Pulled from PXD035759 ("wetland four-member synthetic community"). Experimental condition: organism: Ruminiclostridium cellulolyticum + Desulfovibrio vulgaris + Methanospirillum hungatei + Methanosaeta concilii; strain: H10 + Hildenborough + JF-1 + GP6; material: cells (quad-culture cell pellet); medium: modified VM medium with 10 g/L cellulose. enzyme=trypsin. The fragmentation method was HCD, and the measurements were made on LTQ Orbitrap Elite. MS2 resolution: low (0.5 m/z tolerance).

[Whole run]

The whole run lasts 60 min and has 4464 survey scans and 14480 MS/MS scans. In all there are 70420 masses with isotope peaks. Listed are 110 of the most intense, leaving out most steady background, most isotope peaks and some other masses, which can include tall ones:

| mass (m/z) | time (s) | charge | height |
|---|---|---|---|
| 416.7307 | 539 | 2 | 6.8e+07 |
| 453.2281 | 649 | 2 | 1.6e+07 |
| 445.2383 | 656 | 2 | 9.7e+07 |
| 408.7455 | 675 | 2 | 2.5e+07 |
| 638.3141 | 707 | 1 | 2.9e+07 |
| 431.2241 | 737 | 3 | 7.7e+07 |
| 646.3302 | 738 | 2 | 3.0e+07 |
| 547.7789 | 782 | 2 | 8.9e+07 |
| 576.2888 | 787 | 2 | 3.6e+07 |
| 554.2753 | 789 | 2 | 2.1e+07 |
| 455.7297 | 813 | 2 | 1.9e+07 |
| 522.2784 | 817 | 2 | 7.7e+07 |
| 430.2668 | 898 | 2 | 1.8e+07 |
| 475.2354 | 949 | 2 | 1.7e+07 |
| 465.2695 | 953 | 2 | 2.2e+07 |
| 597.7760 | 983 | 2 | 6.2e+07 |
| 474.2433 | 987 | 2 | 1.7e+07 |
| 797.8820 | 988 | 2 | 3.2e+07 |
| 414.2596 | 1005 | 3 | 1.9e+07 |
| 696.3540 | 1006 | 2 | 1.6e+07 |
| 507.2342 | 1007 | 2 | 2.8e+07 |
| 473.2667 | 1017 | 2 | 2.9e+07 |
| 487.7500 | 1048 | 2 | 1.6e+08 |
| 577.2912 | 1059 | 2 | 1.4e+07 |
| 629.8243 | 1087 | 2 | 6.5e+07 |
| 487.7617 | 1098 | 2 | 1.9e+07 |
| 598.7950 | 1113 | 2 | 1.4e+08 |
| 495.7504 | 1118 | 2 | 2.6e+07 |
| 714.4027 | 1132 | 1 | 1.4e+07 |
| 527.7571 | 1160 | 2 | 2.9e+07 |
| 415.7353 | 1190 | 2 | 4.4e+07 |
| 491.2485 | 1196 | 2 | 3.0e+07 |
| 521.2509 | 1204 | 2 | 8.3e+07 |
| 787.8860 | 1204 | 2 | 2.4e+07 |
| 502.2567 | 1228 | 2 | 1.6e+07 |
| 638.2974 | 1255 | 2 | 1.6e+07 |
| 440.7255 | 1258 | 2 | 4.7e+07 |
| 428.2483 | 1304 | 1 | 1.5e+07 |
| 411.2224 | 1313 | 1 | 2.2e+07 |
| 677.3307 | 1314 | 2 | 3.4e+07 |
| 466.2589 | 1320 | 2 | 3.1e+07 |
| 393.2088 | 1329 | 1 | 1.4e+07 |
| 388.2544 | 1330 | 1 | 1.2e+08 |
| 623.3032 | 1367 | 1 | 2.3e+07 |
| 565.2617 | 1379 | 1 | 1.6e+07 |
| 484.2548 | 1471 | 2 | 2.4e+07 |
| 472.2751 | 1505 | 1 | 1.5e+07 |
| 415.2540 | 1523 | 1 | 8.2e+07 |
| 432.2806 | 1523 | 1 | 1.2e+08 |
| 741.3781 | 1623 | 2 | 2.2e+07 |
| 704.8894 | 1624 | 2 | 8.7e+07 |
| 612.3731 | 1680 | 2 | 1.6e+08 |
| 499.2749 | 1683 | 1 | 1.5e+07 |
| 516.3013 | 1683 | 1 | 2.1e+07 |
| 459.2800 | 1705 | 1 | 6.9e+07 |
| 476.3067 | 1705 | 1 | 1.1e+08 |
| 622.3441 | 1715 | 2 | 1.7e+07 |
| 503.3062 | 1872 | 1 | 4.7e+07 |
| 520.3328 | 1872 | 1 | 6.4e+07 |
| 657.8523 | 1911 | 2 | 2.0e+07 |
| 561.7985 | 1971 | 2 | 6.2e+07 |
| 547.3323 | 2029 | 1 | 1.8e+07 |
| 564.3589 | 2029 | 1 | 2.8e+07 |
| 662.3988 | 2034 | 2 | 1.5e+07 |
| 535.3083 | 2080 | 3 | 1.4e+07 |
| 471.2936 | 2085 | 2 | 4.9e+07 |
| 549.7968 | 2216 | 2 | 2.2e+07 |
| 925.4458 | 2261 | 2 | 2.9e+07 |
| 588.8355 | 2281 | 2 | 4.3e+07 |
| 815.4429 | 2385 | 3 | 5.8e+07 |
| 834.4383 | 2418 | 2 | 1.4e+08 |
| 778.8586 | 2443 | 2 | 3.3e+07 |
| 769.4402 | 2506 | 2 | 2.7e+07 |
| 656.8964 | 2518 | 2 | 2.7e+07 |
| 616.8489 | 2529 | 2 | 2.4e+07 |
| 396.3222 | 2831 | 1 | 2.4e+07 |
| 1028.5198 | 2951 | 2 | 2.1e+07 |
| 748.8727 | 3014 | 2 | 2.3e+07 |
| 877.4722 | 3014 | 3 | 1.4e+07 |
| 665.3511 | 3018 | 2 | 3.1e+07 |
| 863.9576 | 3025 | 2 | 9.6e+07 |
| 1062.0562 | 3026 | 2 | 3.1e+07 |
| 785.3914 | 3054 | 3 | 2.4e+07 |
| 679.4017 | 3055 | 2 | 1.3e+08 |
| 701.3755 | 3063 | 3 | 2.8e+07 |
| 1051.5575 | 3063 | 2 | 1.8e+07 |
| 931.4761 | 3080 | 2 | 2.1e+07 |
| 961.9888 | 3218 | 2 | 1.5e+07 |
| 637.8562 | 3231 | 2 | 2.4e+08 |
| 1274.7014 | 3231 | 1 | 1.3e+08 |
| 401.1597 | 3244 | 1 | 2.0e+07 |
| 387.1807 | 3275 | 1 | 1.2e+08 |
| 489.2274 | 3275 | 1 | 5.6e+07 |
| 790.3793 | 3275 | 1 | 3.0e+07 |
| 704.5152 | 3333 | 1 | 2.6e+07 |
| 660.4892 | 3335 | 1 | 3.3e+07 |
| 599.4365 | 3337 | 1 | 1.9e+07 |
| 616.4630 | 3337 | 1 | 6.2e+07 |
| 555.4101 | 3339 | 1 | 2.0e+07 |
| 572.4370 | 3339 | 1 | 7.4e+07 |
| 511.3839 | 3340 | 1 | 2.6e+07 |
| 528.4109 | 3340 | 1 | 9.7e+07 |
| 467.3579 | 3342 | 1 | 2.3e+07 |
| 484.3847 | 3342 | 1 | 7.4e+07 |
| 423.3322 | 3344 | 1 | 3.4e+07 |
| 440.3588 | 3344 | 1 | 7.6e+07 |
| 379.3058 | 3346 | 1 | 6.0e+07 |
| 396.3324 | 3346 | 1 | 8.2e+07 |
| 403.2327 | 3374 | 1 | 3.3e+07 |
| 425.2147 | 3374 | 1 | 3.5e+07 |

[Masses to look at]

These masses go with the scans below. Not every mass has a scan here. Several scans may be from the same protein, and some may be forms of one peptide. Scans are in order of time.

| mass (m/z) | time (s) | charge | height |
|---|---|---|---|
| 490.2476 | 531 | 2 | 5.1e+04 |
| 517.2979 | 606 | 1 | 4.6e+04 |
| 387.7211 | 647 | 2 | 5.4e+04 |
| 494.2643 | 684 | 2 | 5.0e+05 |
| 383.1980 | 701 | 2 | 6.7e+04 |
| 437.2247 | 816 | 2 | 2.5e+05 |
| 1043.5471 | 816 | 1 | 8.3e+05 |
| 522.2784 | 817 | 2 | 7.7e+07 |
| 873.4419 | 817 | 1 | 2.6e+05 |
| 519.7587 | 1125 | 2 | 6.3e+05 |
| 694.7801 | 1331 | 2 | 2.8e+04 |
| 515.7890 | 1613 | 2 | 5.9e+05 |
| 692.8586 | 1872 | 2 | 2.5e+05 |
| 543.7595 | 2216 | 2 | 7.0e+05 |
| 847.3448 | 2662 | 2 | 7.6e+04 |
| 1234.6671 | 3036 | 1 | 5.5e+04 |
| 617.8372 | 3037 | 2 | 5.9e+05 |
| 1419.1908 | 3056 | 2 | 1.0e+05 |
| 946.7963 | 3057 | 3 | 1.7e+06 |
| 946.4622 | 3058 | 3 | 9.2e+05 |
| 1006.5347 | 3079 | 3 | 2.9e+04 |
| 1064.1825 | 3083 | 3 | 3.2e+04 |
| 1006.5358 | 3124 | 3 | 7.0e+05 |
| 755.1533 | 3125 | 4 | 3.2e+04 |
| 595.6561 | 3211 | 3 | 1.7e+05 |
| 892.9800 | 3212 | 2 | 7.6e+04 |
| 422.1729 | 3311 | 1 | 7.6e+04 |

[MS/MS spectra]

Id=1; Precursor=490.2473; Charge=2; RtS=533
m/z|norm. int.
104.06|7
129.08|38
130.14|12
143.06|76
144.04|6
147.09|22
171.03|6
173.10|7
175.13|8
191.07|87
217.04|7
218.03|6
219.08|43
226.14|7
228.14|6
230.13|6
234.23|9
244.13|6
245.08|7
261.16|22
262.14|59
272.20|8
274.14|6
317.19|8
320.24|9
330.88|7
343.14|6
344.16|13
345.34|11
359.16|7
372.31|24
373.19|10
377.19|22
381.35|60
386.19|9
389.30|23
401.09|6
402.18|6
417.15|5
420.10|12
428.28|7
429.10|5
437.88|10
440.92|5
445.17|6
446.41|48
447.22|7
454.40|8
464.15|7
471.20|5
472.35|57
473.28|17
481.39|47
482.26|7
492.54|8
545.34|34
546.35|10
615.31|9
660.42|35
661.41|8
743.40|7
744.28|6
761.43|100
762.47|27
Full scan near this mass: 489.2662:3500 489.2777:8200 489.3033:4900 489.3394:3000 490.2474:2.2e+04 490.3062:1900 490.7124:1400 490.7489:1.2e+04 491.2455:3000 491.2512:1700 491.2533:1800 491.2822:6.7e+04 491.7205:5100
Best hit: SMTDGVKNK
Chance of being right: 99%
Alternatives: -
Peak assignments: 761.43 y(7); 191.07 a(2); 381.35 y(7)++; 481.39 precursor-H2O++; 219.08 b(2); 129.08 y(1)-H2O; 660.42 y(6); 545.34 y(5); 762.47 y(7) isotope; 372.31 y(3)-NH3 or y(7)-H2O++; 389.30 y(3); 147.09 y(1); 261.16 y(2); 437.88 y(8)-H2O++; 546.35 y(5) isotope; 320.24 b(3); 661.41 y(6) isotope; 743.40 y(7)-H2O; 330.88 y(6)++; 104.06 imm. M; 464.15 a(5); 244.13 y(2)-NH3; 417.15 b(4)-H2O

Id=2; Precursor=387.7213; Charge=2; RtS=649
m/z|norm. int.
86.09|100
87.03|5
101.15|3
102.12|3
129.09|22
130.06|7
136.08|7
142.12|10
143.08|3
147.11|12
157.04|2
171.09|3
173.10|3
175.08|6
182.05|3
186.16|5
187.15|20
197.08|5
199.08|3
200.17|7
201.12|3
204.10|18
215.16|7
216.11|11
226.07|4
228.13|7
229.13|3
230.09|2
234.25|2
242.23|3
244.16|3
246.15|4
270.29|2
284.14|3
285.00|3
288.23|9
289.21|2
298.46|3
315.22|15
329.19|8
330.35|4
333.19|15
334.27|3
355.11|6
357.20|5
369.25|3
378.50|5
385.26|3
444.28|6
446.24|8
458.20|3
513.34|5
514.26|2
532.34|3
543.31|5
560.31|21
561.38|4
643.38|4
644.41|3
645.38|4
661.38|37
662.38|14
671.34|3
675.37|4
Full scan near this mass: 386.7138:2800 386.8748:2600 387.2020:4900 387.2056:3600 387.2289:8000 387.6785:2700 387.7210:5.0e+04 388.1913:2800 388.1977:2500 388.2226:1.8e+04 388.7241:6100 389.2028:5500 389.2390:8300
Best hit: ITNLEGK
Chance of being right: 99%
Alternatives: -
Peak assignments: 661.38 y(6); 129.09 y(1)-H2O; 560.31 y(5); 187.15 a(2) or y(2)-NH3; 204.10 y(2); 315.22 y(3)-H2O; 333.19 y(3); 662.38 y(6) isotope; 147.11 y(1); 446.24 y(4); 329.19 b(3); 215.16 b(2); 186.16 y(2)-H2O; 197.08 b(2)-H2O; 561.38 y(5) isotope; 643.38 y(6)-H2O

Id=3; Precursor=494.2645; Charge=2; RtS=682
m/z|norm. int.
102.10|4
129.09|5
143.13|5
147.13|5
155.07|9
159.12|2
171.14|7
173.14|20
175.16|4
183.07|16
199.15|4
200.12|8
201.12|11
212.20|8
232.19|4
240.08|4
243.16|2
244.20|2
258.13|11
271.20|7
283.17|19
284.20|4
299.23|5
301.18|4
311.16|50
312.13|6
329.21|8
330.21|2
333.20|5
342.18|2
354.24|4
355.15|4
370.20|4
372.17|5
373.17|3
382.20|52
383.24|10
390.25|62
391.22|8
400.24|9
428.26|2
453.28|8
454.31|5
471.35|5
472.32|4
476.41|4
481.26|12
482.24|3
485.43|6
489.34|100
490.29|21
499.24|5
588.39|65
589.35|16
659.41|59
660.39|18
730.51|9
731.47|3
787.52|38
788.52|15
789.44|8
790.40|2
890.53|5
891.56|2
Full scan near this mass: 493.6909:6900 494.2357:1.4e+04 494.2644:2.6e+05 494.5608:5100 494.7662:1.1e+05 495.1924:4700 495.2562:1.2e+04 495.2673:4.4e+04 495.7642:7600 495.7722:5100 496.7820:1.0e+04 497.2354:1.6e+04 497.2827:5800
Best hit: EAGAAVVGTGR
Chance of being right: 99%
Alternatives: -
Peak assignments: 489.34 y(5); 588.39 y(6); 390.25 y(4); 659.41 y(7); 382.20 b(5)-H2O; 311.16 b(4)-H2O; 787.52 y(9); 490.29 y(5) isotope; 173.14 a(2); 660.39 y(7) isotope; 589.35 y(6) isotope; 183.07 b(2)-H2O; 788.52 y(9) isotope; 481.26 b(6)-H2O; 201.12 b(2); 258.13 b(3); 383.24 b(5)-H2O isotope; 400.24 b(5); 730.51 y(8); 329.21 b(4); 391.22 y(4) isotope; 485.43 precursor-H2O++; 499.24 b(6); 333.20 y(3); 301.18 a(4); 175.16 y(1); 102.10 a(1); 240.08 b(3)-H2O; 232.19 y(2); 731.47 y(8) isotope; 482.24 b(6)-H2O isotope

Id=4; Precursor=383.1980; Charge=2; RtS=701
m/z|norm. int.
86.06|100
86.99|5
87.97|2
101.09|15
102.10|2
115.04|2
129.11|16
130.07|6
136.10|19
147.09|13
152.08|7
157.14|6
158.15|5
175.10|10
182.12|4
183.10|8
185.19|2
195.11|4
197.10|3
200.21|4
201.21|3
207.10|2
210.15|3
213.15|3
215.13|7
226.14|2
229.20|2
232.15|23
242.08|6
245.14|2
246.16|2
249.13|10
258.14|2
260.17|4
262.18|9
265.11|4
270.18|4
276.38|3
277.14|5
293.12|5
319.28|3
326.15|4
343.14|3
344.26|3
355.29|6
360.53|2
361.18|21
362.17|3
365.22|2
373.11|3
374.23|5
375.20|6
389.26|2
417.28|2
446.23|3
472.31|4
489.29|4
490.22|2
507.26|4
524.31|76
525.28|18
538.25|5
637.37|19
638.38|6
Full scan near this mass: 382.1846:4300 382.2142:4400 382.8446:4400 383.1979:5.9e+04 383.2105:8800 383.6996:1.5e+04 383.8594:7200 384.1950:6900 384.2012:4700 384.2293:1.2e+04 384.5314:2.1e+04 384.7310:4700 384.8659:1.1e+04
Best hit: GAIYEGR
Chance of being right: 99%
Alternatives: -
Peak assignments: 86.06 imm. L/I; 524.31 y(4); 232.15 y(2); 361.18 y(3); 637.37 y(5); 136.10 imm. Y; 525.28 y(4) isotope; 129.11 b(2); 101.09 a(2); 175.10 y(1); 215.13 y(2)-NH3; 157.14 y(1)-H2O; 638.38 y(5) isotope; 242.08 b(3); 507.26 y(4)-NH3; 362.17 y(3) isotope; 343.14 y(3)-H2O

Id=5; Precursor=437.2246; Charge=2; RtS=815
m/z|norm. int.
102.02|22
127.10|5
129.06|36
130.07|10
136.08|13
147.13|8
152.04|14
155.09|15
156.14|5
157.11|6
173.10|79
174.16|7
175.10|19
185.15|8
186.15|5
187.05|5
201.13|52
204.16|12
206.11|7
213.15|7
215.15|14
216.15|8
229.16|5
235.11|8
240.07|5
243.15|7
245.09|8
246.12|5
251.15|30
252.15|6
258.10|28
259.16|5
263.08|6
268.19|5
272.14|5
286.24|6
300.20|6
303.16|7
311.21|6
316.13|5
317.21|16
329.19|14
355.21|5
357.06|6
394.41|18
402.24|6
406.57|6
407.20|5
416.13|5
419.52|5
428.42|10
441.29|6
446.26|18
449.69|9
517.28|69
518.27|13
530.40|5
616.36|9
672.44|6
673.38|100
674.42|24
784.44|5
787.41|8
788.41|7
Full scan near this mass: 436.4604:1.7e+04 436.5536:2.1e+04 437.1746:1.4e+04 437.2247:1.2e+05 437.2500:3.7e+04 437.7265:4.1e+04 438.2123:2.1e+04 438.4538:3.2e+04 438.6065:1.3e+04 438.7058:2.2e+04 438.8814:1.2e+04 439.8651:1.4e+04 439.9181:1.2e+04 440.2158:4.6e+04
Best hit: AEGVAEAAR
Chance of being right: 99%
Alternatives: -
Peak assignments: 673.38 y(7); 173.10 a(2); 517.28 y(5); 201.13 b(2); 258.10 b(3); 674.42 y(7) isotope; 175.10 y(1); 446.26 y(4); 317.21 y(3); 329.19 a(4); 518.27 y(5) isotope; 428.42 precursor-H2O++; 616.36 y(6); 157.11 y(1)-H2O; 784.44 y(8)-H2O; 240.07 b(3)-H2O; 229.16 y(2)-NH3

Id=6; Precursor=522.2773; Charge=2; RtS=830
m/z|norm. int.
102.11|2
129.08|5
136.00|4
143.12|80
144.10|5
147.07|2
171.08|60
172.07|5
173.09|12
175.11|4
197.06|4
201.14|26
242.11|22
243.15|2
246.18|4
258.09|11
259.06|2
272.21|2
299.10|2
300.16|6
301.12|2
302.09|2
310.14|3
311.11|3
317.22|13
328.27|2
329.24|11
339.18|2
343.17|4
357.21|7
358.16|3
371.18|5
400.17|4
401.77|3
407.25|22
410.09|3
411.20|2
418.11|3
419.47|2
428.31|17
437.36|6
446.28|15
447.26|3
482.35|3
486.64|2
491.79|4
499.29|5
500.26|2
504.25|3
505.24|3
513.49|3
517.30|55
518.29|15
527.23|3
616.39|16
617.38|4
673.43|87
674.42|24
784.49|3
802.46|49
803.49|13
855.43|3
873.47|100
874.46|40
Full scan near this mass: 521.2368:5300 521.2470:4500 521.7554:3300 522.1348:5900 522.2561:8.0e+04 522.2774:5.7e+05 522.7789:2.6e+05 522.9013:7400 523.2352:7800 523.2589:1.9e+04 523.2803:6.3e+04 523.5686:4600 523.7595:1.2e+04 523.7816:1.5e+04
Relative to scan 5, the neutral mass is about 170.11 Da heavier. The two peak together, so the shorter may have broken off the longer in the ion source. The peaks in common include scan 5's y(1), y(3), y(4), y(5), y(6) and y(7). Moved by the same mass: that scan's b(2) to 371.18 (b(4) here).
Best hit: AVAEGVAEAAR
Chance of being right: 99%
Alternatives: -
Peak assignments: 873.47 y(9); 673.43 y(7); 143.12 a(2); 171.08 b(2); 517.30 y(5); 802.46 y(8); 874.46 y(9) isotope; 674.42 y(7) isotope; 242.11 b(3); 616.39 y(6); 518.29 y(5) isotope; 446.28 y(4); 317.22 y(3); 803.49 y(8) isotope; 371.18 b(4); 343.17 a(4); 246.18 y(2); 617.38 y(6) isotope; 175.11 y(1); 401.77 y(8)++; 527.23 b(6); 447.26 y(4) isotope; 784.49 y(8)-H2O; 855.43 y(9)-H2O

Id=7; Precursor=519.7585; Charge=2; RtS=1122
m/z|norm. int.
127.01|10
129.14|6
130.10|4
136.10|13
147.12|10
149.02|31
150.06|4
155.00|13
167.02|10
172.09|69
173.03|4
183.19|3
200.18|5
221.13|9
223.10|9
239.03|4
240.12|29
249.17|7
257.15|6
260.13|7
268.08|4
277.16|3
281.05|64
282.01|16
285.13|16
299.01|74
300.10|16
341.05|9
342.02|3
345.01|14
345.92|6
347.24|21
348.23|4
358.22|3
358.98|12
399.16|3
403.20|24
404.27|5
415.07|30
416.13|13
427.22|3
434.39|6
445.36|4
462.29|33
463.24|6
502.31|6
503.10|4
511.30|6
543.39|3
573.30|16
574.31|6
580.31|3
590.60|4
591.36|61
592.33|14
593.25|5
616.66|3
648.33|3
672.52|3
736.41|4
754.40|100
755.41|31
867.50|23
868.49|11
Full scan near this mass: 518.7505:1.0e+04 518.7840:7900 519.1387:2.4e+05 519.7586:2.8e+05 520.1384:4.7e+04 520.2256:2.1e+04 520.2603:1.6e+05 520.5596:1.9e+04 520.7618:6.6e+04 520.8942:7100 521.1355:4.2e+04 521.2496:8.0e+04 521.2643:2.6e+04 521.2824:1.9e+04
Best hit: GNIYEDSLK
Chance of being right: 99%
Alternatives: -
Peak assignments: 754.40 y(6); 172.09 b(2); 591.36 y(5); 462.29 y(4); 755.41 y(6) isotope; 867.50 y(7); 347.24 y(3); 285.13 b(3); 573.30 y(5)-H2O; 592.33 y(5) isotope; 136.10 imm. Y; 155.00 b(2)-NH3; 868.49 y(7) isotope; 147.12 y(1); 260.13 y(2); 257.15 a(3); 463.24 y(4) isotope; 434.39 y(7)++; 129.14 y(1)-H2O; 736.41 y(6)-H2O; 268.08 b(3)-NH3

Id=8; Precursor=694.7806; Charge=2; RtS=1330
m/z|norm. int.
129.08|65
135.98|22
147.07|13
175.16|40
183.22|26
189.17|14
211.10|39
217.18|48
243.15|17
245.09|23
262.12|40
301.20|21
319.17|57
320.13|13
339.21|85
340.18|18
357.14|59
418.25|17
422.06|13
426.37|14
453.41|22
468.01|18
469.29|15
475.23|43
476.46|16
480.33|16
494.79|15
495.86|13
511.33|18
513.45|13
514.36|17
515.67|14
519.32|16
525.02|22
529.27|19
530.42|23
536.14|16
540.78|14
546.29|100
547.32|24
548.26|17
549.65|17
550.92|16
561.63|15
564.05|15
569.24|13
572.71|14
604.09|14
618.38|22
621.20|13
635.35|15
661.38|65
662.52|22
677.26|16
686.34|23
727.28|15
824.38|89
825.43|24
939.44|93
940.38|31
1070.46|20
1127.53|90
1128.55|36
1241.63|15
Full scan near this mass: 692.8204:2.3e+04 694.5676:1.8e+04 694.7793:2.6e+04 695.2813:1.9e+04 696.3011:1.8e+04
Best hit: FNGMDYDAGQDR
Chance of being right: 99%
Alternatives: -
Peak assignments: 546.29 y(5); 939.44 y(8); 1127.53 y(10); 824.38 y(7); 661.38 y(6); 319.17 b(3); 475.23 y(4); 175.16 y(1); 262.12 b(2); 1128.55 y(10) isotope; 940.38 y(8) isotope; 825.43 y(7) isotope; 245.09 b(2)-NH3; 135.98 imm. Y; 662.52 y(6) isotope; 301.20 b(3)-H2O; 1070.46 y(9); 529.27 y(5)-NH3; 418.25 y(3); 1241.63 y(11); 621.20 y(11)++

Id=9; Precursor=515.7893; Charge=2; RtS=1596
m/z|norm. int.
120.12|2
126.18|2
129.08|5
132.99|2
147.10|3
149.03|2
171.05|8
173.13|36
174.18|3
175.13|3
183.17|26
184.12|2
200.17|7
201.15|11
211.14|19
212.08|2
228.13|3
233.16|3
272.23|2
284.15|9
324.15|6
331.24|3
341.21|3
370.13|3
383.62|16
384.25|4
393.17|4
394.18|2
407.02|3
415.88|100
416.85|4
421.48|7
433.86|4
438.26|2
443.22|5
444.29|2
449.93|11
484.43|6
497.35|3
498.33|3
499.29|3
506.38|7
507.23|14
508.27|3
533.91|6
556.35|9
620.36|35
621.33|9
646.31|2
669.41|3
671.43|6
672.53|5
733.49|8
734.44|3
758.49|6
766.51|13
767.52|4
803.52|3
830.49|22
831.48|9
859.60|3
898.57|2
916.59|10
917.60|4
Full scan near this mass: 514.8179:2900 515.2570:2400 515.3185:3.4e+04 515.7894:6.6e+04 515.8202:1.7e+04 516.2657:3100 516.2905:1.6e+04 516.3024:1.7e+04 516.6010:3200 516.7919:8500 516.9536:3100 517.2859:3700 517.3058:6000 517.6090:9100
Best hit: SIPILNAM[Oxidation]R
Chance of being right: 99%
Alternatives: -
Peak assignments: 415.88 y(7)++; 173.13 a(2); 620.36 y(5); 183.17 b(2)-H2O; 830.49 y(7); 507.23 y(4); 201.15 b(2); 621.33 y(5) isotope; 831.48 y(7) isotope; 733.49 y(6); 506.38 b(5)-H2O; 393.17 y(3); 508.27 y(4) isotope; 734.44 y(6) isotope; 175.13 y(1)

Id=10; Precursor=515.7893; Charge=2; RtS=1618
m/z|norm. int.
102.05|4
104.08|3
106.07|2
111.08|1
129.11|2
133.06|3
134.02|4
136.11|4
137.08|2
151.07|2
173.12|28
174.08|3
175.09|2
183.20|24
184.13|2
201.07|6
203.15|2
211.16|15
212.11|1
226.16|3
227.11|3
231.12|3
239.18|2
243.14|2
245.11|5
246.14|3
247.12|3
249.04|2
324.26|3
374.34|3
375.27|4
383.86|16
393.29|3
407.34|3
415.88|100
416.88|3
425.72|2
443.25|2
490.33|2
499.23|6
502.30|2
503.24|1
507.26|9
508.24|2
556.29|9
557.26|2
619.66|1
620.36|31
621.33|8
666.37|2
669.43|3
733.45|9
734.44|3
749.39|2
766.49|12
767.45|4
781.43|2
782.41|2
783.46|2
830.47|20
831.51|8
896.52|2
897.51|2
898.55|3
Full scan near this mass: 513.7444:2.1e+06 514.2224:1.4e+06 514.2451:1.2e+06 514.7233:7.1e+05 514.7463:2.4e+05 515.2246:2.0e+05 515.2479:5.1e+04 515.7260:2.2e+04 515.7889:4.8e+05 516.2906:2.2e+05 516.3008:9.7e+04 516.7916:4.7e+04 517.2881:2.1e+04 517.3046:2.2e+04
Same precursor as scan 9 and at about the same time. Shared peaks include that scan's b(2), y(1), y(4), y(5), y(6), y(7) and y(7)++.
Best hit: SIPILNAM[Oxidation]R
Chance of being right: 99%
Alternatives: -
Peak assignments: 415.88 y(7)++; 620.36 y(5); 173.12 a(2); 183.20 b(2)-H2O; 830.47 y(7); 733.45 y(6); 507.26 y(4); 831.51 y(7) isotope; 201.07 b(2); 375.27 y(3)-H2O; 734.44 y(6) isotope; 175.09 y(1); 508.24 y(4) isotope

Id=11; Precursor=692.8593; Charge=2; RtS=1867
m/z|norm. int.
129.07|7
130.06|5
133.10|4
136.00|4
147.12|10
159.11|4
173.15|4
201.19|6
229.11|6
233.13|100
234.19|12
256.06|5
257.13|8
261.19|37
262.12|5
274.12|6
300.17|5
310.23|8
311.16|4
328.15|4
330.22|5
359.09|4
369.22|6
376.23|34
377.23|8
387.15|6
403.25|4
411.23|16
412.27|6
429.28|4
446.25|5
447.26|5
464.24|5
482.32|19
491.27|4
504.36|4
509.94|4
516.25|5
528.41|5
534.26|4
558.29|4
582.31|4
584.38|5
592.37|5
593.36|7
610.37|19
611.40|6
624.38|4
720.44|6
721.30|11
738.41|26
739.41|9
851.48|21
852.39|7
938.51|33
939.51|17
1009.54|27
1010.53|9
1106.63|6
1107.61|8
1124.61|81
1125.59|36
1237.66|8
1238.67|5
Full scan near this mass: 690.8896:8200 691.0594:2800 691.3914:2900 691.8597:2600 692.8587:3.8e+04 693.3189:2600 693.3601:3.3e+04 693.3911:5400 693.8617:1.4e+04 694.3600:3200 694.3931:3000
Best hit: FLDASIQQATYK
Chance of being right: 99%
Alternatives: -
Peak assignments: 233.13 a(2); 1124.61 y(10); 261.19 b(2); 1125.59 y(10) isotope; 376.23 b(3); 938.51 y(8); 1009.54 y(9); 738.41 y(6); 851.48 y(7); 482.32 y(4); 610.37 y(5); 939.51 y(8) isotope; 411.23 y(3); 721.30 y(6)-NH3; 147.12 y(1); 739.41 y(6) isotope; 1010.53 y(9) isotope; 377.23 b(3) isotope; 1107.61 y(10)-NH3; 310.23 y(2); 1237.66 y(11); 593.36 y(5)-NH3; 852.39 y(7) isotope; 129.07 y(1)-H2O; 1106.63 y(10)-H2O; 720.44 y(6)-H2O; 611.40 y(5) isotope; 447.26 b(4); 516.25 b(5)-H2O; 592.37 y(5)-H2O; 1238.67 b(11); 464.24 y(4)-H2O; 534.26 b(5); 136.00 imm. Y; 429.28 b(4)-H2O

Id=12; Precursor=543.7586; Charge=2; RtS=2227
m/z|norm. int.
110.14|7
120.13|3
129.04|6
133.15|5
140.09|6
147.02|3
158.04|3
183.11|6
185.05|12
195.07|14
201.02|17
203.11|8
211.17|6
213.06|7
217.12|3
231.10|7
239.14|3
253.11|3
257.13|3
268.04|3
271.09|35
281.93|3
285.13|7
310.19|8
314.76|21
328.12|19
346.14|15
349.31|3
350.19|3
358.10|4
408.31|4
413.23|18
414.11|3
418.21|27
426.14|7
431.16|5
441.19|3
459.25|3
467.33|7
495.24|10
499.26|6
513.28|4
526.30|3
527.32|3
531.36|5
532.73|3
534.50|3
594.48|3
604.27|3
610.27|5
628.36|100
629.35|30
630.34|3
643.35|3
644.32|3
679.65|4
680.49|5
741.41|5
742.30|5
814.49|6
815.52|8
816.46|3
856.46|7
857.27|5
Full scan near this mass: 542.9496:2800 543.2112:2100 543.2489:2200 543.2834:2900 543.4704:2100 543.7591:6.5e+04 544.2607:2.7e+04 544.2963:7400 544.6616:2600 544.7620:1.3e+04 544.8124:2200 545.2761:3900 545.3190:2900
Best hit: ETDIPIFHD
Chance of being right: 99%
Alternatives: -
Peak assignments: 628.36 y(5); 271.09 y(2); 629.35 y(5) isotope; 418.21 y(3); 314.76 y(5)++; 328.12 b(3)-H2O; 346.14 b(3); 203.11 a(2); 231.10 b(2); 110.14 imm. H; 213.06 b(2)-H2O; 856.46 y(7); 741.41 y(6); 610.27 y(5)-H2O; 531.36 y(4); 513.28 y(4)-H2O; 441.19 b(4)-H2O; 253.11 y(2)-H2O; 459.25 b(4); 120.13 imm. F; 816.46 b(7)

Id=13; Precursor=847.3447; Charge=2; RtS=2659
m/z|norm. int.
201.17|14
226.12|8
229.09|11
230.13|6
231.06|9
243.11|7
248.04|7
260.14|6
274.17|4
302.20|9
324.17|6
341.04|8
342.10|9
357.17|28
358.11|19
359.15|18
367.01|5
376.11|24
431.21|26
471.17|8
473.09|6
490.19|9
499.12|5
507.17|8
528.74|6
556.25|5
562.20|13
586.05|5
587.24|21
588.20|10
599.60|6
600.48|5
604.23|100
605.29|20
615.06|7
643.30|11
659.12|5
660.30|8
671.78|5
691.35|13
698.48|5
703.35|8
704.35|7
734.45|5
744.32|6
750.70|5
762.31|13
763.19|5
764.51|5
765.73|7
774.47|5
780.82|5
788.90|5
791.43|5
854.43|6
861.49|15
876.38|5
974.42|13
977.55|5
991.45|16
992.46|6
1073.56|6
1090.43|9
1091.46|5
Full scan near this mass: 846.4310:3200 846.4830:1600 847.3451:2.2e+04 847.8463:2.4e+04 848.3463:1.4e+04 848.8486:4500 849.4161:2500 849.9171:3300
Best hit: DNPGFEMEAVPMQND
Chance of being right: 99%
Alternatives: -
Peak assignments: 604.23 y(5); 376.11 y(3); 587.24 y(5)-NH3; 605.29 y(5) isotope; 991.45 b(9); 974.42 b(9)-NH3; 643.30 b(6)-NH3; 588.20 y(5)-NH3 isotope; 490.19 y(4)-NH3; 231.06 y(2)-NH3; 1090.43 b(10); 660.30 b(6); 507.17 y(4); 703.35 y(6); 248.04 y(2); 1073.56 b(10)-NH3; 992.46 b(9) isotope; 791.43 b(7); 1091.46 b(10) isotope; 367.01 b(4)-NH3

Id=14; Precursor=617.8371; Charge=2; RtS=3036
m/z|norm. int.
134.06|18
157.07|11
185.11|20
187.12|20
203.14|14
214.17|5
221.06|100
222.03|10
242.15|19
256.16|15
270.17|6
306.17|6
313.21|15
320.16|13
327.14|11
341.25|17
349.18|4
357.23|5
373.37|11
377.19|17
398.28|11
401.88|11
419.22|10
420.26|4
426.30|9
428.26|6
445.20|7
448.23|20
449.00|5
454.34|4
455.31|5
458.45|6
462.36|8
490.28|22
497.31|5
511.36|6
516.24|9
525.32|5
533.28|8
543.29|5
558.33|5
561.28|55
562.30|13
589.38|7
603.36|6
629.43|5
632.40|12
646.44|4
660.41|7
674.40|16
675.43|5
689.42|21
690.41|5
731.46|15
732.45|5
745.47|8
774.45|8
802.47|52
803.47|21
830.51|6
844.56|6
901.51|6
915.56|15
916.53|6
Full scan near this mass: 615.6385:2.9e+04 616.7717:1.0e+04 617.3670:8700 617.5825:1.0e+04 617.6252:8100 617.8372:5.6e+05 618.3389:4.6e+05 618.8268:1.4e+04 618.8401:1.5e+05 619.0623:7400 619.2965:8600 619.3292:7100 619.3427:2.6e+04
Best hit: IAAAYAIAGLVSD
Chance of being right: 98%
Alternatives: -
Peak assignments: 221.06 y(2); 561.28 y(6); 802.47 b(9); 490.28 y(5) or b(5); 803.47 b(9) isotope; 185.11 b(2); 134.06 y(1); 674.40 y(7) or b(7); 915.56 b(10); 256.16 b(3); 203.14 y(2)-H2O; 562.30 y(6) isotope; 320.16 y(3); 327.14 b(4); 157.07 a(2); 533.28 a(6); 745.47 b(8) or y(8); 774.45 a(9); 462.36 a(5); 916.53 b(10) isotope; 646.44 a(7)

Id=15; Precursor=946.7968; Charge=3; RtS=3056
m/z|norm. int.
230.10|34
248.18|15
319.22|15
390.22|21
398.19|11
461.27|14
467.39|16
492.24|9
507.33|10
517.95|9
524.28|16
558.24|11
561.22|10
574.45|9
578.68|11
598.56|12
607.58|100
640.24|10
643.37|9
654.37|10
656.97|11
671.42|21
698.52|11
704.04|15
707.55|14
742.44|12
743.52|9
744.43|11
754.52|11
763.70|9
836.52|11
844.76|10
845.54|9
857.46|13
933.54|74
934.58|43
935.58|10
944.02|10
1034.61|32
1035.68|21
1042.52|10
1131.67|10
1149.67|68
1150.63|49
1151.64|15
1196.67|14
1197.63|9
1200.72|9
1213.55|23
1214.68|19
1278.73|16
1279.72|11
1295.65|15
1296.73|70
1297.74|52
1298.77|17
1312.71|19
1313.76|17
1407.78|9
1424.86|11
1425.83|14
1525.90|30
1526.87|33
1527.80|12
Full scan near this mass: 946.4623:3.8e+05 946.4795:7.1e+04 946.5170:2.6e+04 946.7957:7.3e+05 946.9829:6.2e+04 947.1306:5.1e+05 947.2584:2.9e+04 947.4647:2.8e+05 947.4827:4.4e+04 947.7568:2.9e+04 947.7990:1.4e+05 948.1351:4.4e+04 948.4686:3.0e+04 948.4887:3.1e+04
Best hit: IAGPNAFADANNGVTQFDTPDFLAAATK picked at isotope +1
Chance of being right: 99%
Alternatives: -
Peak assignments: 607.58 b(13)++; 933.54 y(9); 1296.73 y(12); 1149.67 y(11); 1297.74 y(12) isotope; 1150.63 y(11) isotope; 934.58 y(9) isotope; 1526.87 y(14) isotope; 1034.61 y(10); 1525.90 y(14); 1213.55 b(13); 671.42 b(7); 1035.68 y(10) isotope; 390.22 y(4); 1214.68 b(13) isotope; 1312.71 b(14); 1313.76 b(14) isotope; 467.39 y(9)++; 524.28 b(6); 1278.73 y(12)-H2O; 248.18 y(2); 319.22 y(3); 1295.65 b(26)++ or b(14)-NH3; 1196.67 b(13)-NH3; 461.27 y(5); 707.55 b(15)++; 857.46 b(9); 742.44 b(8); 754.52 y(14)-H2O++; 836.52 y(8); 656.97 b(14)++; 698.52 b(15)-H2O++; 1424.86 y(13); 1279.72 y(12)-H2O isotope; 507.33 b(6)-NH3; 654.37 b(7)-NH3; 1131.67 y(11)-H2O; 1042.52 b(11); 944.02 b(19)-H2O++; 643.37 a(7); 517.95 y(10)++; 574.45 y(6); 763.70 y(14)++; 1197.63 b(13)-NH3 isotope

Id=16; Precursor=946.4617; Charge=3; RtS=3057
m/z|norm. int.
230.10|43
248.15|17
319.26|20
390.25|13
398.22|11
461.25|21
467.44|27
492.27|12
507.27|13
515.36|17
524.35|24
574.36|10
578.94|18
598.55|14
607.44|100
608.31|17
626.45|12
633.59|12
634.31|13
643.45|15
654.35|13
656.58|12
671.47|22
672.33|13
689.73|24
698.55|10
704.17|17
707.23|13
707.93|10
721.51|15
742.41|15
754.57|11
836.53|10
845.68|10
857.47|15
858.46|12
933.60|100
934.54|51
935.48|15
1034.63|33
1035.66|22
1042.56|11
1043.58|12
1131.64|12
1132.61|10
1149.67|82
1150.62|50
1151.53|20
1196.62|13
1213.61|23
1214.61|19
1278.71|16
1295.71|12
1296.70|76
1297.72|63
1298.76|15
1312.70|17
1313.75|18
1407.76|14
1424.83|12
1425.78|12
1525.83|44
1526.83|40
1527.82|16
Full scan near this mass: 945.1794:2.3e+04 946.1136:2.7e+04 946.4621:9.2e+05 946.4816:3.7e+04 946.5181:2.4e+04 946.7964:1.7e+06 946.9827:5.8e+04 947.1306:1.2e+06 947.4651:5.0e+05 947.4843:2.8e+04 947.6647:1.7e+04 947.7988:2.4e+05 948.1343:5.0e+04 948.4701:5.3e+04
Best hit: IAGPNAFADANNGVTQFDTPDFLAAATK
Chance of being right: 99%
Alternatives: -
Peak assignments: 607.44 b(13)++; 933.60 y(9); 1149.67 y(11); 1296.70 y(12); 1297.72 y(12) isotope; 934.54 y(9) isotope; 1150.62 y(11) isotope; 1525.83 y(14); 1526.83 y(14) isotope; 1034.63 y(10); 467.44 y(9)++; 524.35 b(6); 1213.61 b(13); 1035.66 y(10) isotope; 671.47 b(7); 461.25 y(5); 319.26 y(3); 1214.61 b(13) isotope; 578.94 b(12)++; 1313.75 b(14) isotope; 1312.70 b(14); 248.15 y(2); 1278.71 y(12)-H2O; 643.45 a(7); 721.51 y(7); 742.41 b(8); 857.47 b(9); 1407.76 y(13)-NH3; 390.25 y(4); 1196.62 b(13)-NH3; 507.27 b(6)-NH3; 654.35 b(7)-NH3; 1424.83 y(13); 1425.78 y(13) isotope; 1131.64 y(11)-H2O; 1295.71 b(26)++ or b(14)-NH3; 1042.56 b(11); 754.57 y(14)-H2O++; 698.55 b(15)-H2O++; 574.36 y(6); 836.53 y(8)

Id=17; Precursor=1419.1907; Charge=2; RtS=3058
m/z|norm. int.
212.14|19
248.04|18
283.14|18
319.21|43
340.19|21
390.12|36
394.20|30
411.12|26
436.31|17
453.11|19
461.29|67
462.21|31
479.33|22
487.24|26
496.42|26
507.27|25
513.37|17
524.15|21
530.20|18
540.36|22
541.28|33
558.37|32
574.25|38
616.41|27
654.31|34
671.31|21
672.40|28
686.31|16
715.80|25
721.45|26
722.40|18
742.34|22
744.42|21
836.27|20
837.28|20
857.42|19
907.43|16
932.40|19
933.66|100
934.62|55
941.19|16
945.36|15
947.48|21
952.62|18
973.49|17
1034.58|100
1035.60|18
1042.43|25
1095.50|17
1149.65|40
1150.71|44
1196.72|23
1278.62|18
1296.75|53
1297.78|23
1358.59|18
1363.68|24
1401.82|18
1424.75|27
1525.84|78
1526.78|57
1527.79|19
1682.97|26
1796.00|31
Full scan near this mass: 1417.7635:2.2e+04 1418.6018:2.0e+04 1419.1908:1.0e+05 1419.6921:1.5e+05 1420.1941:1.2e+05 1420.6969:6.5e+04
The same neutral mass as scan 16, in a different charge state and at about the same time. The peaks in common include scan 16's y(6), y(7), y(9), y(10), y(11), y(12), y(13) and y(14).
Best hit: IAGPNAFADANNGVTQFDTPDFLAAATK
Chance of being right: 99%
Alternatives: -
Peak assignments: 1034.58 y(10); 933.66 y(9); 1525.84 y(14); 461.29 y(5); 1526.78 y(14) isotope; 934.62 y(9) isotope; 1296.75 y(12); 319.21 y(3); 1149.65 y(11); 574.25 y(6); 390.12 y(4); 654.31 b(7)-NH3; 1796.00 y(17); 1424.75 y(13); 721.45 y(7); 507.27 b(6)-NH3; 1042.43 b(11); 1297.78 y(12) isotope; 742.34 b(8); 671.31 b(7); 857.42 b(9); 1035.60 y(10) isotope; 1278.62 y(12)-H2O; 436.31 b(5)-NH3

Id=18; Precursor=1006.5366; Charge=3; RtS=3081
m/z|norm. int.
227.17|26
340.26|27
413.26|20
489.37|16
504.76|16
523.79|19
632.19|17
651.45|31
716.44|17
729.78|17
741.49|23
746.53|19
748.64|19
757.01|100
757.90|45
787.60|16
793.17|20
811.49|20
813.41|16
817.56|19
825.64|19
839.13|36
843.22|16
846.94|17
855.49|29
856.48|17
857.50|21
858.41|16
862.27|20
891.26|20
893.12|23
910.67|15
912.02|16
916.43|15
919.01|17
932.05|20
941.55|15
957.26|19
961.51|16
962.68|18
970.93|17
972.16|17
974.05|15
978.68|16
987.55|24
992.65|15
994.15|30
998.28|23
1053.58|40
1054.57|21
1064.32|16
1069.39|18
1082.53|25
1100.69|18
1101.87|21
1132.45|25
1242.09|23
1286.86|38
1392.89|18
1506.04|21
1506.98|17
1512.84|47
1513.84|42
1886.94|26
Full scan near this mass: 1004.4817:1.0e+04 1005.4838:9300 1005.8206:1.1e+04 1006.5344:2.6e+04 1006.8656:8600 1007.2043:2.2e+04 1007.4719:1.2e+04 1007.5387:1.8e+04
Best hit: PIIFAQANPTPEILPEDALEAGAAVVGTGR
Chance of being right: 90%
Alternatives: -
Peak assignments: 757.01 y(16)++; 1512.84 y(16); 1513.84 y(16) isotope; 1053.58 b(10); 1286.86 y(14); 855.49 b(8); 1082.53 y(22)++ or y(12)-H2O; 987.55 y(11); 741.49 b(7); 1054.57 b(10) isotope; 857.50 b(16)-H2O++; 793.17 b(15)-H2O++; 1100.69 y(12); 1392.89 b(13); 856.48 b(8) isotope; 787.60 y(9); 489.37 y(5); 813.41 y(17)++; 974.05 y(20)-H2O++

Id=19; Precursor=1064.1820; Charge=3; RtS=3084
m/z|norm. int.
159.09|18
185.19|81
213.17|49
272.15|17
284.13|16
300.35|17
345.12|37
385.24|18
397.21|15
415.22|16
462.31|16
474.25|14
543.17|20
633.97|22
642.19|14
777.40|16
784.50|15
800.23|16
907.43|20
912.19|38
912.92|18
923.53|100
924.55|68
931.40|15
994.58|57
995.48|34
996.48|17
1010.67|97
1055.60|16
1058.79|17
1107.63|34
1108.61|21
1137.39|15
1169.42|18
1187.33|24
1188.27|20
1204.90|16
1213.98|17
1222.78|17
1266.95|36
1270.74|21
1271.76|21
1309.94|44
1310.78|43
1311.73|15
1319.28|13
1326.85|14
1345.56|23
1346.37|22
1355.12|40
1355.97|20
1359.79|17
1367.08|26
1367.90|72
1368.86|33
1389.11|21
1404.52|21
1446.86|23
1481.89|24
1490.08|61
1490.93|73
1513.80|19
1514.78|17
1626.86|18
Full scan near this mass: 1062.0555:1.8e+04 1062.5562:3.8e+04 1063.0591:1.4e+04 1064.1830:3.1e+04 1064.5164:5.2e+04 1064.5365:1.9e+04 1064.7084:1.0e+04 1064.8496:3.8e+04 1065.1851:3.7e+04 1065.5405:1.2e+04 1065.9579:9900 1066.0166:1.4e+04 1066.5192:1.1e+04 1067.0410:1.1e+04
Best hit: IVSDSASSATSMQLWLDQYLAPNDAELHK
Chance of being right: 99%
Alternatives: -
Peak assignments: 923.53 y(8); 185.19 a(2); 924.55 y(8) isotope; 1490.08 y(27)++; 994.58 y(9); 213.17 b(2); 1309.94 y(23)++; 1107.63 y(10); 995.48 y(9) isotope; 1187.33 y(20)++; 1345.56 y(24)++; 1108.61 y(10) isotope; 1389.11 y(25)++ or b(26)-H2O++; 1271.76 y(11) isotope; 1270.74 y(11); 907.43 y(15)++; 543.17 y(14)+++; 1513.80 y(13); 159.09 imm. W; 1626.86 y(14); 272.15 a(3); 1514.78 y(13) isotope; 300.35 b(3); 1222.78 y(21)++; 462.31 y(8)++; 284.13 y(2); 415.22 b(4); 397.21 y(3); 474.25 a(5)

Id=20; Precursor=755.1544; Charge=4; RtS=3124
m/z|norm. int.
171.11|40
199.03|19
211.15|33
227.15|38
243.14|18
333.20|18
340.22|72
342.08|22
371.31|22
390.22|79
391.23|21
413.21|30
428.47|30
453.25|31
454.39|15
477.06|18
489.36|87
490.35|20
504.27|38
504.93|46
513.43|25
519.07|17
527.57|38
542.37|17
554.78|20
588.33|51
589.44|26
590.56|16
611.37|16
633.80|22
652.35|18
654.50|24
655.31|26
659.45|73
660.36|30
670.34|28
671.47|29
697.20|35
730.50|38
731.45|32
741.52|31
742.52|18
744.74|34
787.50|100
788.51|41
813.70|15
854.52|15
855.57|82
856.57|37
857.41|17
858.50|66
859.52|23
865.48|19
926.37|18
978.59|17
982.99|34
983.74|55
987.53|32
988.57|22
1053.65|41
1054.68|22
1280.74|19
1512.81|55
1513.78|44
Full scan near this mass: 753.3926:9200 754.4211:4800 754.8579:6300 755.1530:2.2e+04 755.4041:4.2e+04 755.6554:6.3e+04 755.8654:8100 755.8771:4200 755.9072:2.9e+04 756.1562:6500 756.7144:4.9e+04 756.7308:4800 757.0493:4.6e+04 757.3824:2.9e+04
The same neutral mass as scan 18, in a different charge state. Shared peaks include that scan's b(7), b(8), b(10), y(5), y(9), y(11), y(16) and y(17)++.
Best hit: PIIFAQANPTPEILPEDALEAGAAVVGTGR
Chance of being right: 99%
Alternatives: -
Peak assignments: 787.50 y(9); 489.36 y(5); 855.57 b(8); 390.22 y(4); 659.45 y(7); 858.50 y(10); 1512.81 y(16); 588.33 y(6); 1513.78 y(16) isotope; 788.51 y(9) isotope; 1053.65 b(10); 730.50 y(8); 856.57 b(8) isotope; 982.99 y(20)++; 211.15 b(2); 987.53 y(11); 741.52 b(7); 660.36 y(7) isotope; 670.34 b(6); 589.44 y(6) isotope; 859.52 y(10) isotope; 988.57 y(11) isotope; 371.31 b(7)++; 1054.68 b(10) isotope; 391.23 y(4) isotope; 490.35 y(5) isotope; 477.06 b(9)++; 652.35 b(6)-H2O; 742.52 b(7) isotope; 333.20 y(3); 542.37 b(5); 813.70 y(17)++

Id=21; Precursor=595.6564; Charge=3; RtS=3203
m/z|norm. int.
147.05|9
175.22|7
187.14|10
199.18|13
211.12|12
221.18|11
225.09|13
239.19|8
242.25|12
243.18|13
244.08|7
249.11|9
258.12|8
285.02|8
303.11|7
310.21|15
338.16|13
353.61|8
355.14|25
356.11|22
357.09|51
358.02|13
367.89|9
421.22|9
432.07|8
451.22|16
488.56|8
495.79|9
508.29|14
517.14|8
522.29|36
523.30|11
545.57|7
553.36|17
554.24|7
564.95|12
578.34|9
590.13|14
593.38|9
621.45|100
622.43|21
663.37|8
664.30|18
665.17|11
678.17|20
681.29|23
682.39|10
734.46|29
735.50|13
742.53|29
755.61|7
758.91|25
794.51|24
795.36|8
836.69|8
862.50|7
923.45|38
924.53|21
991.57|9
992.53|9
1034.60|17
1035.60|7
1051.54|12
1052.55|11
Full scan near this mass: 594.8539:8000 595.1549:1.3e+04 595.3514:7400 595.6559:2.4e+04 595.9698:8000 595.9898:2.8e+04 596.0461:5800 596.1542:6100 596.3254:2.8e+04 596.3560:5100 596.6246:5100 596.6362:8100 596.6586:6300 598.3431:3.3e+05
Best hit: SHLIAVLQEIQNEYK
Chance of being right: 99%
Alternatives: -
Peak assignments: 621.45 b(6); 923.45 y(7); 522.29 b(5); 734.46 b(7); 794.51 y(6); 681.29 y(5); 622.43 b(6) isotope; 924.53 y(7) isotope; 664.30 y(5)-NH3; 451.22 b(4); 310.21 y(2); 735.50 b(7) isotope; 338.16 b(3); 225.09 b(2); 1051.54 y(8); 523.30 b(5) isotope; 682.39 y(5) isotope; 991.57 b(9); 367.89 b(7)++; 421.22 y(3)-H2O; 593.38 a(6); 147.05 y(1); 795.36 y(6) isotope; 432.07 b(8)++; 862.50 b(8)

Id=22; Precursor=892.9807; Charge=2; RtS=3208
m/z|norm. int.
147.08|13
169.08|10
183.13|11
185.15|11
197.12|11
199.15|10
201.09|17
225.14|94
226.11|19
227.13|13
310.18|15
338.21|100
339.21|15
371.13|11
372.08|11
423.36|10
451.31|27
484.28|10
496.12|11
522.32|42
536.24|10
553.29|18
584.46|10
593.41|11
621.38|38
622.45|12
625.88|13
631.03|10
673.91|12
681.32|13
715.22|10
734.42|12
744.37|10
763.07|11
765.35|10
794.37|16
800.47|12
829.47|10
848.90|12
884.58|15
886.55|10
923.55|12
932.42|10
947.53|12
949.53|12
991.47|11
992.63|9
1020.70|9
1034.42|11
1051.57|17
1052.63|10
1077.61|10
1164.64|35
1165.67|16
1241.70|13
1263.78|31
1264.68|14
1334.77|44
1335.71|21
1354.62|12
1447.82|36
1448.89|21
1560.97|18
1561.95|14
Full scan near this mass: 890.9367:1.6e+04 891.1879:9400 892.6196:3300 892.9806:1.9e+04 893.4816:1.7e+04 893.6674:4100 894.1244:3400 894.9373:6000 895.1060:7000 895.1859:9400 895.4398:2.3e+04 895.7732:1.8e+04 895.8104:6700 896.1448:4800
Same neutral mass as scan 21, in a different charge state and at about the same time. Shared peaks include that scan's b(6), b(7), b(9), y(1), y(5), y(6), y(7) and y(8).
Best hit: SHLIAVLQEIQNEYK
Chance of being right: 99%
Alternatives: -
Peak assignments: 338.21 b(3); 225.14 b(2); 1334.77 y(11); 522.32 b(5); 621.38 b(6); 1447.82 y(12); 1164.64 y(9); 1263.78 y(10); 451.31 b(4); 1335.71 y(11) isotope; 1448.89 y(12) isotope; 1560.97 y(13); 553.29 y(4); 1051.57 y(8); 1165.67 y(9) isotope; 794.37 y(6); 310.18 y(2) or a(3); 1561.95 y(13) isotope; 1264.68 y(10) isotope; 681.32 y(5); 147.08 y(1); 923.55 y(7); 673.91 b(12)++; 622.45 b(6) isotope; 734.42 b(7); 593.41 a(6); 991.47 b(9); 197.12 a(2); 536.24 y(4)-NH3; 423.36 a(4); 1052.63 y(8) isotope

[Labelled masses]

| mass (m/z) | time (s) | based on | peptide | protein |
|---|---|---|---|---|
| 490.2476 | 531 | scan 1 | SMTDGVKNK | Extracellular solute-binding protein family 1 (B8I9C7) |
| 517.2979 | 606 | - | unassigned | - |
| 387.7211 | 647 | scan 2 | ITNLEGK | Malic protein NAD-binding (B8I4H2) |
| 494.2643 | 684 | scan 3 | EAGAAVVGTGR | Malic protein NAD-binding (B8I4H2) |
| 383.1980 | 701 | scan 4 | GAIYEGR | Malic protein NAD-binding (B8I4H2) |
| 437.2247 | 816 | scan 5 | AEGVAEAAR | Malic protein NAD-binding (B8I4H2) |
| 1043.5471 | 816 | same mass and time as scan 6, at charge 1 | AVAEGVAEAAR | Malic protein NAD-binding (B8I4H2) |
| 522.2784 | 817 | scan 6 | AVAEGVAEAAR | Malic protein NAD-binding (B8I4H2) |
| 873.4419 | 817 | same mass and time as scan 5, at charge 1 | AEGVAEAAR | Malic protein NAD-binding (B8I4H2) |
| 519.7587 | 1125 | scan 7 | GNIYEDSLK | Malic protein NAD-binding (B8I4H2) |
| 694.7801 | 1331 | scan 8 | FNGMDYDAGQDR | Extracellular solute-binding protein family 1 (B8I9C7) |
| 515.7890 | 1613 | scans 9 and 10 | SIPILNAM[Oxidation]R | NADH dehydrogenase (Ubiquinone) 24 kDa subunit (B8I4Y8) |
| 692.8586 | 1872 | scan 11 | FLDASIQQATYK | Extracellular solute-binding protein family 1 (B8I9C7) |
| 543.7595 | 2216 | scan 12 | ETDIPIFHD | Malic protein NAD-binding (B8I4H2) |
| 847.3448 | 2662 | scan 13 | DNPGFEMEAVPMQND | Extracellular solute-binding protein family 1 (B8I9C7) |
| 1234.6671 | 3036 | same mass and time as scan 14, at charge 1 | IAAAYAIAGLVSD | Malic protein NAD-binding (B8I4H2) |
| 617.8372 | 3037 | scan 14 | IAAAYAIAGLVSD | Malic protein NAD-binding (B8I4H2) |
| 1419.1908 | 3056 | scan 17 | IAGPNAFADANNGVTQFDTPDFLAAATK | Extracellular solute-binding protein family 1 (B8I9C7) |
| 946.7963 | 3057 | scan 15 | IAGPNAFADANNGVTQFDTPDFLAAATK picked at isotope +1 | Extracellular solute-binding protein family 1 (B8I9C7) |
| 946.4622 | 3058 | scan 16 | IAGPNAFADANNGVTQFDTPDFLAAATK | Extracellular solute-binding protein family 1 (B8I9C7) |
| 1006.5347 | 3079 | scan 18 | PIIFAQANPTPEILPEDALEAGAAVVGTGR | Malic protein NAD-binding (B8I4H2) |
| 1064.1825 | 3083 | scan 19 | IVSDSASSATSMQLWLDQYLAPNDAELHK | Extracellular solute-binding protein family 1 (B8I9C7) |
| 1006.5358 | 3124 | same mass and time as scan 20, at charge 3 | PIIFAQANPTPEILPEDALEAGAAVVGTGR | Malic protein NAD-binding (B8I4H2) |
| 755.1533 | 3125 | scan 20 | PIIFAQANPTPEILPEDALEAGAAVVGTGR | Malic protein NAD-binding (B8I4H2) |
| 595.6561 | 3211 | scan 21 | SHLIAVLQEIQNEYK | NADH dehydrogenase (Ubiquinone) 24 kDa subunit (B8I4Y8) |
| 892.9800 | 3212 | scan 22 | SHLIAVLQEIQNEYK | NADH dehydrogenase (Ubiquinone) 24 kDa subunit (B8I4Y8) |
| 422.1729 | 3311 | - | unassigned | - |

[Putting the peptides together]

- Scans 1, 8, 11, 13, 15, 16, 17 and 19: 6 peptides of Extracellular solute-binding protein family 1 (Ccel_1025, B8I9C7). These scans cover residues 79-93, 145-156, 229-256, 270-281, 389-417 and 436-444 of its 444 residues.
- Scans 2, 3, 4, 5, 6, 7, 12, 14, 18 and 20: 9 peptides of Malic protein NAD-binding (Ccel_0138, B8I4H2). These scans cover residues 2-10, 151-159, 219-225, 238-244, 279-308, 342-354 and 374-384 of its 391 residues.
- Scans 9, 10, 21 and 22: 2 peptides of NADH dehydrogenase (Ubiquinone) 24 kDa subunit (Ccel_2305, B8I4Y8). These scans cover residues 21-35 and 89-97 of its 157 residues.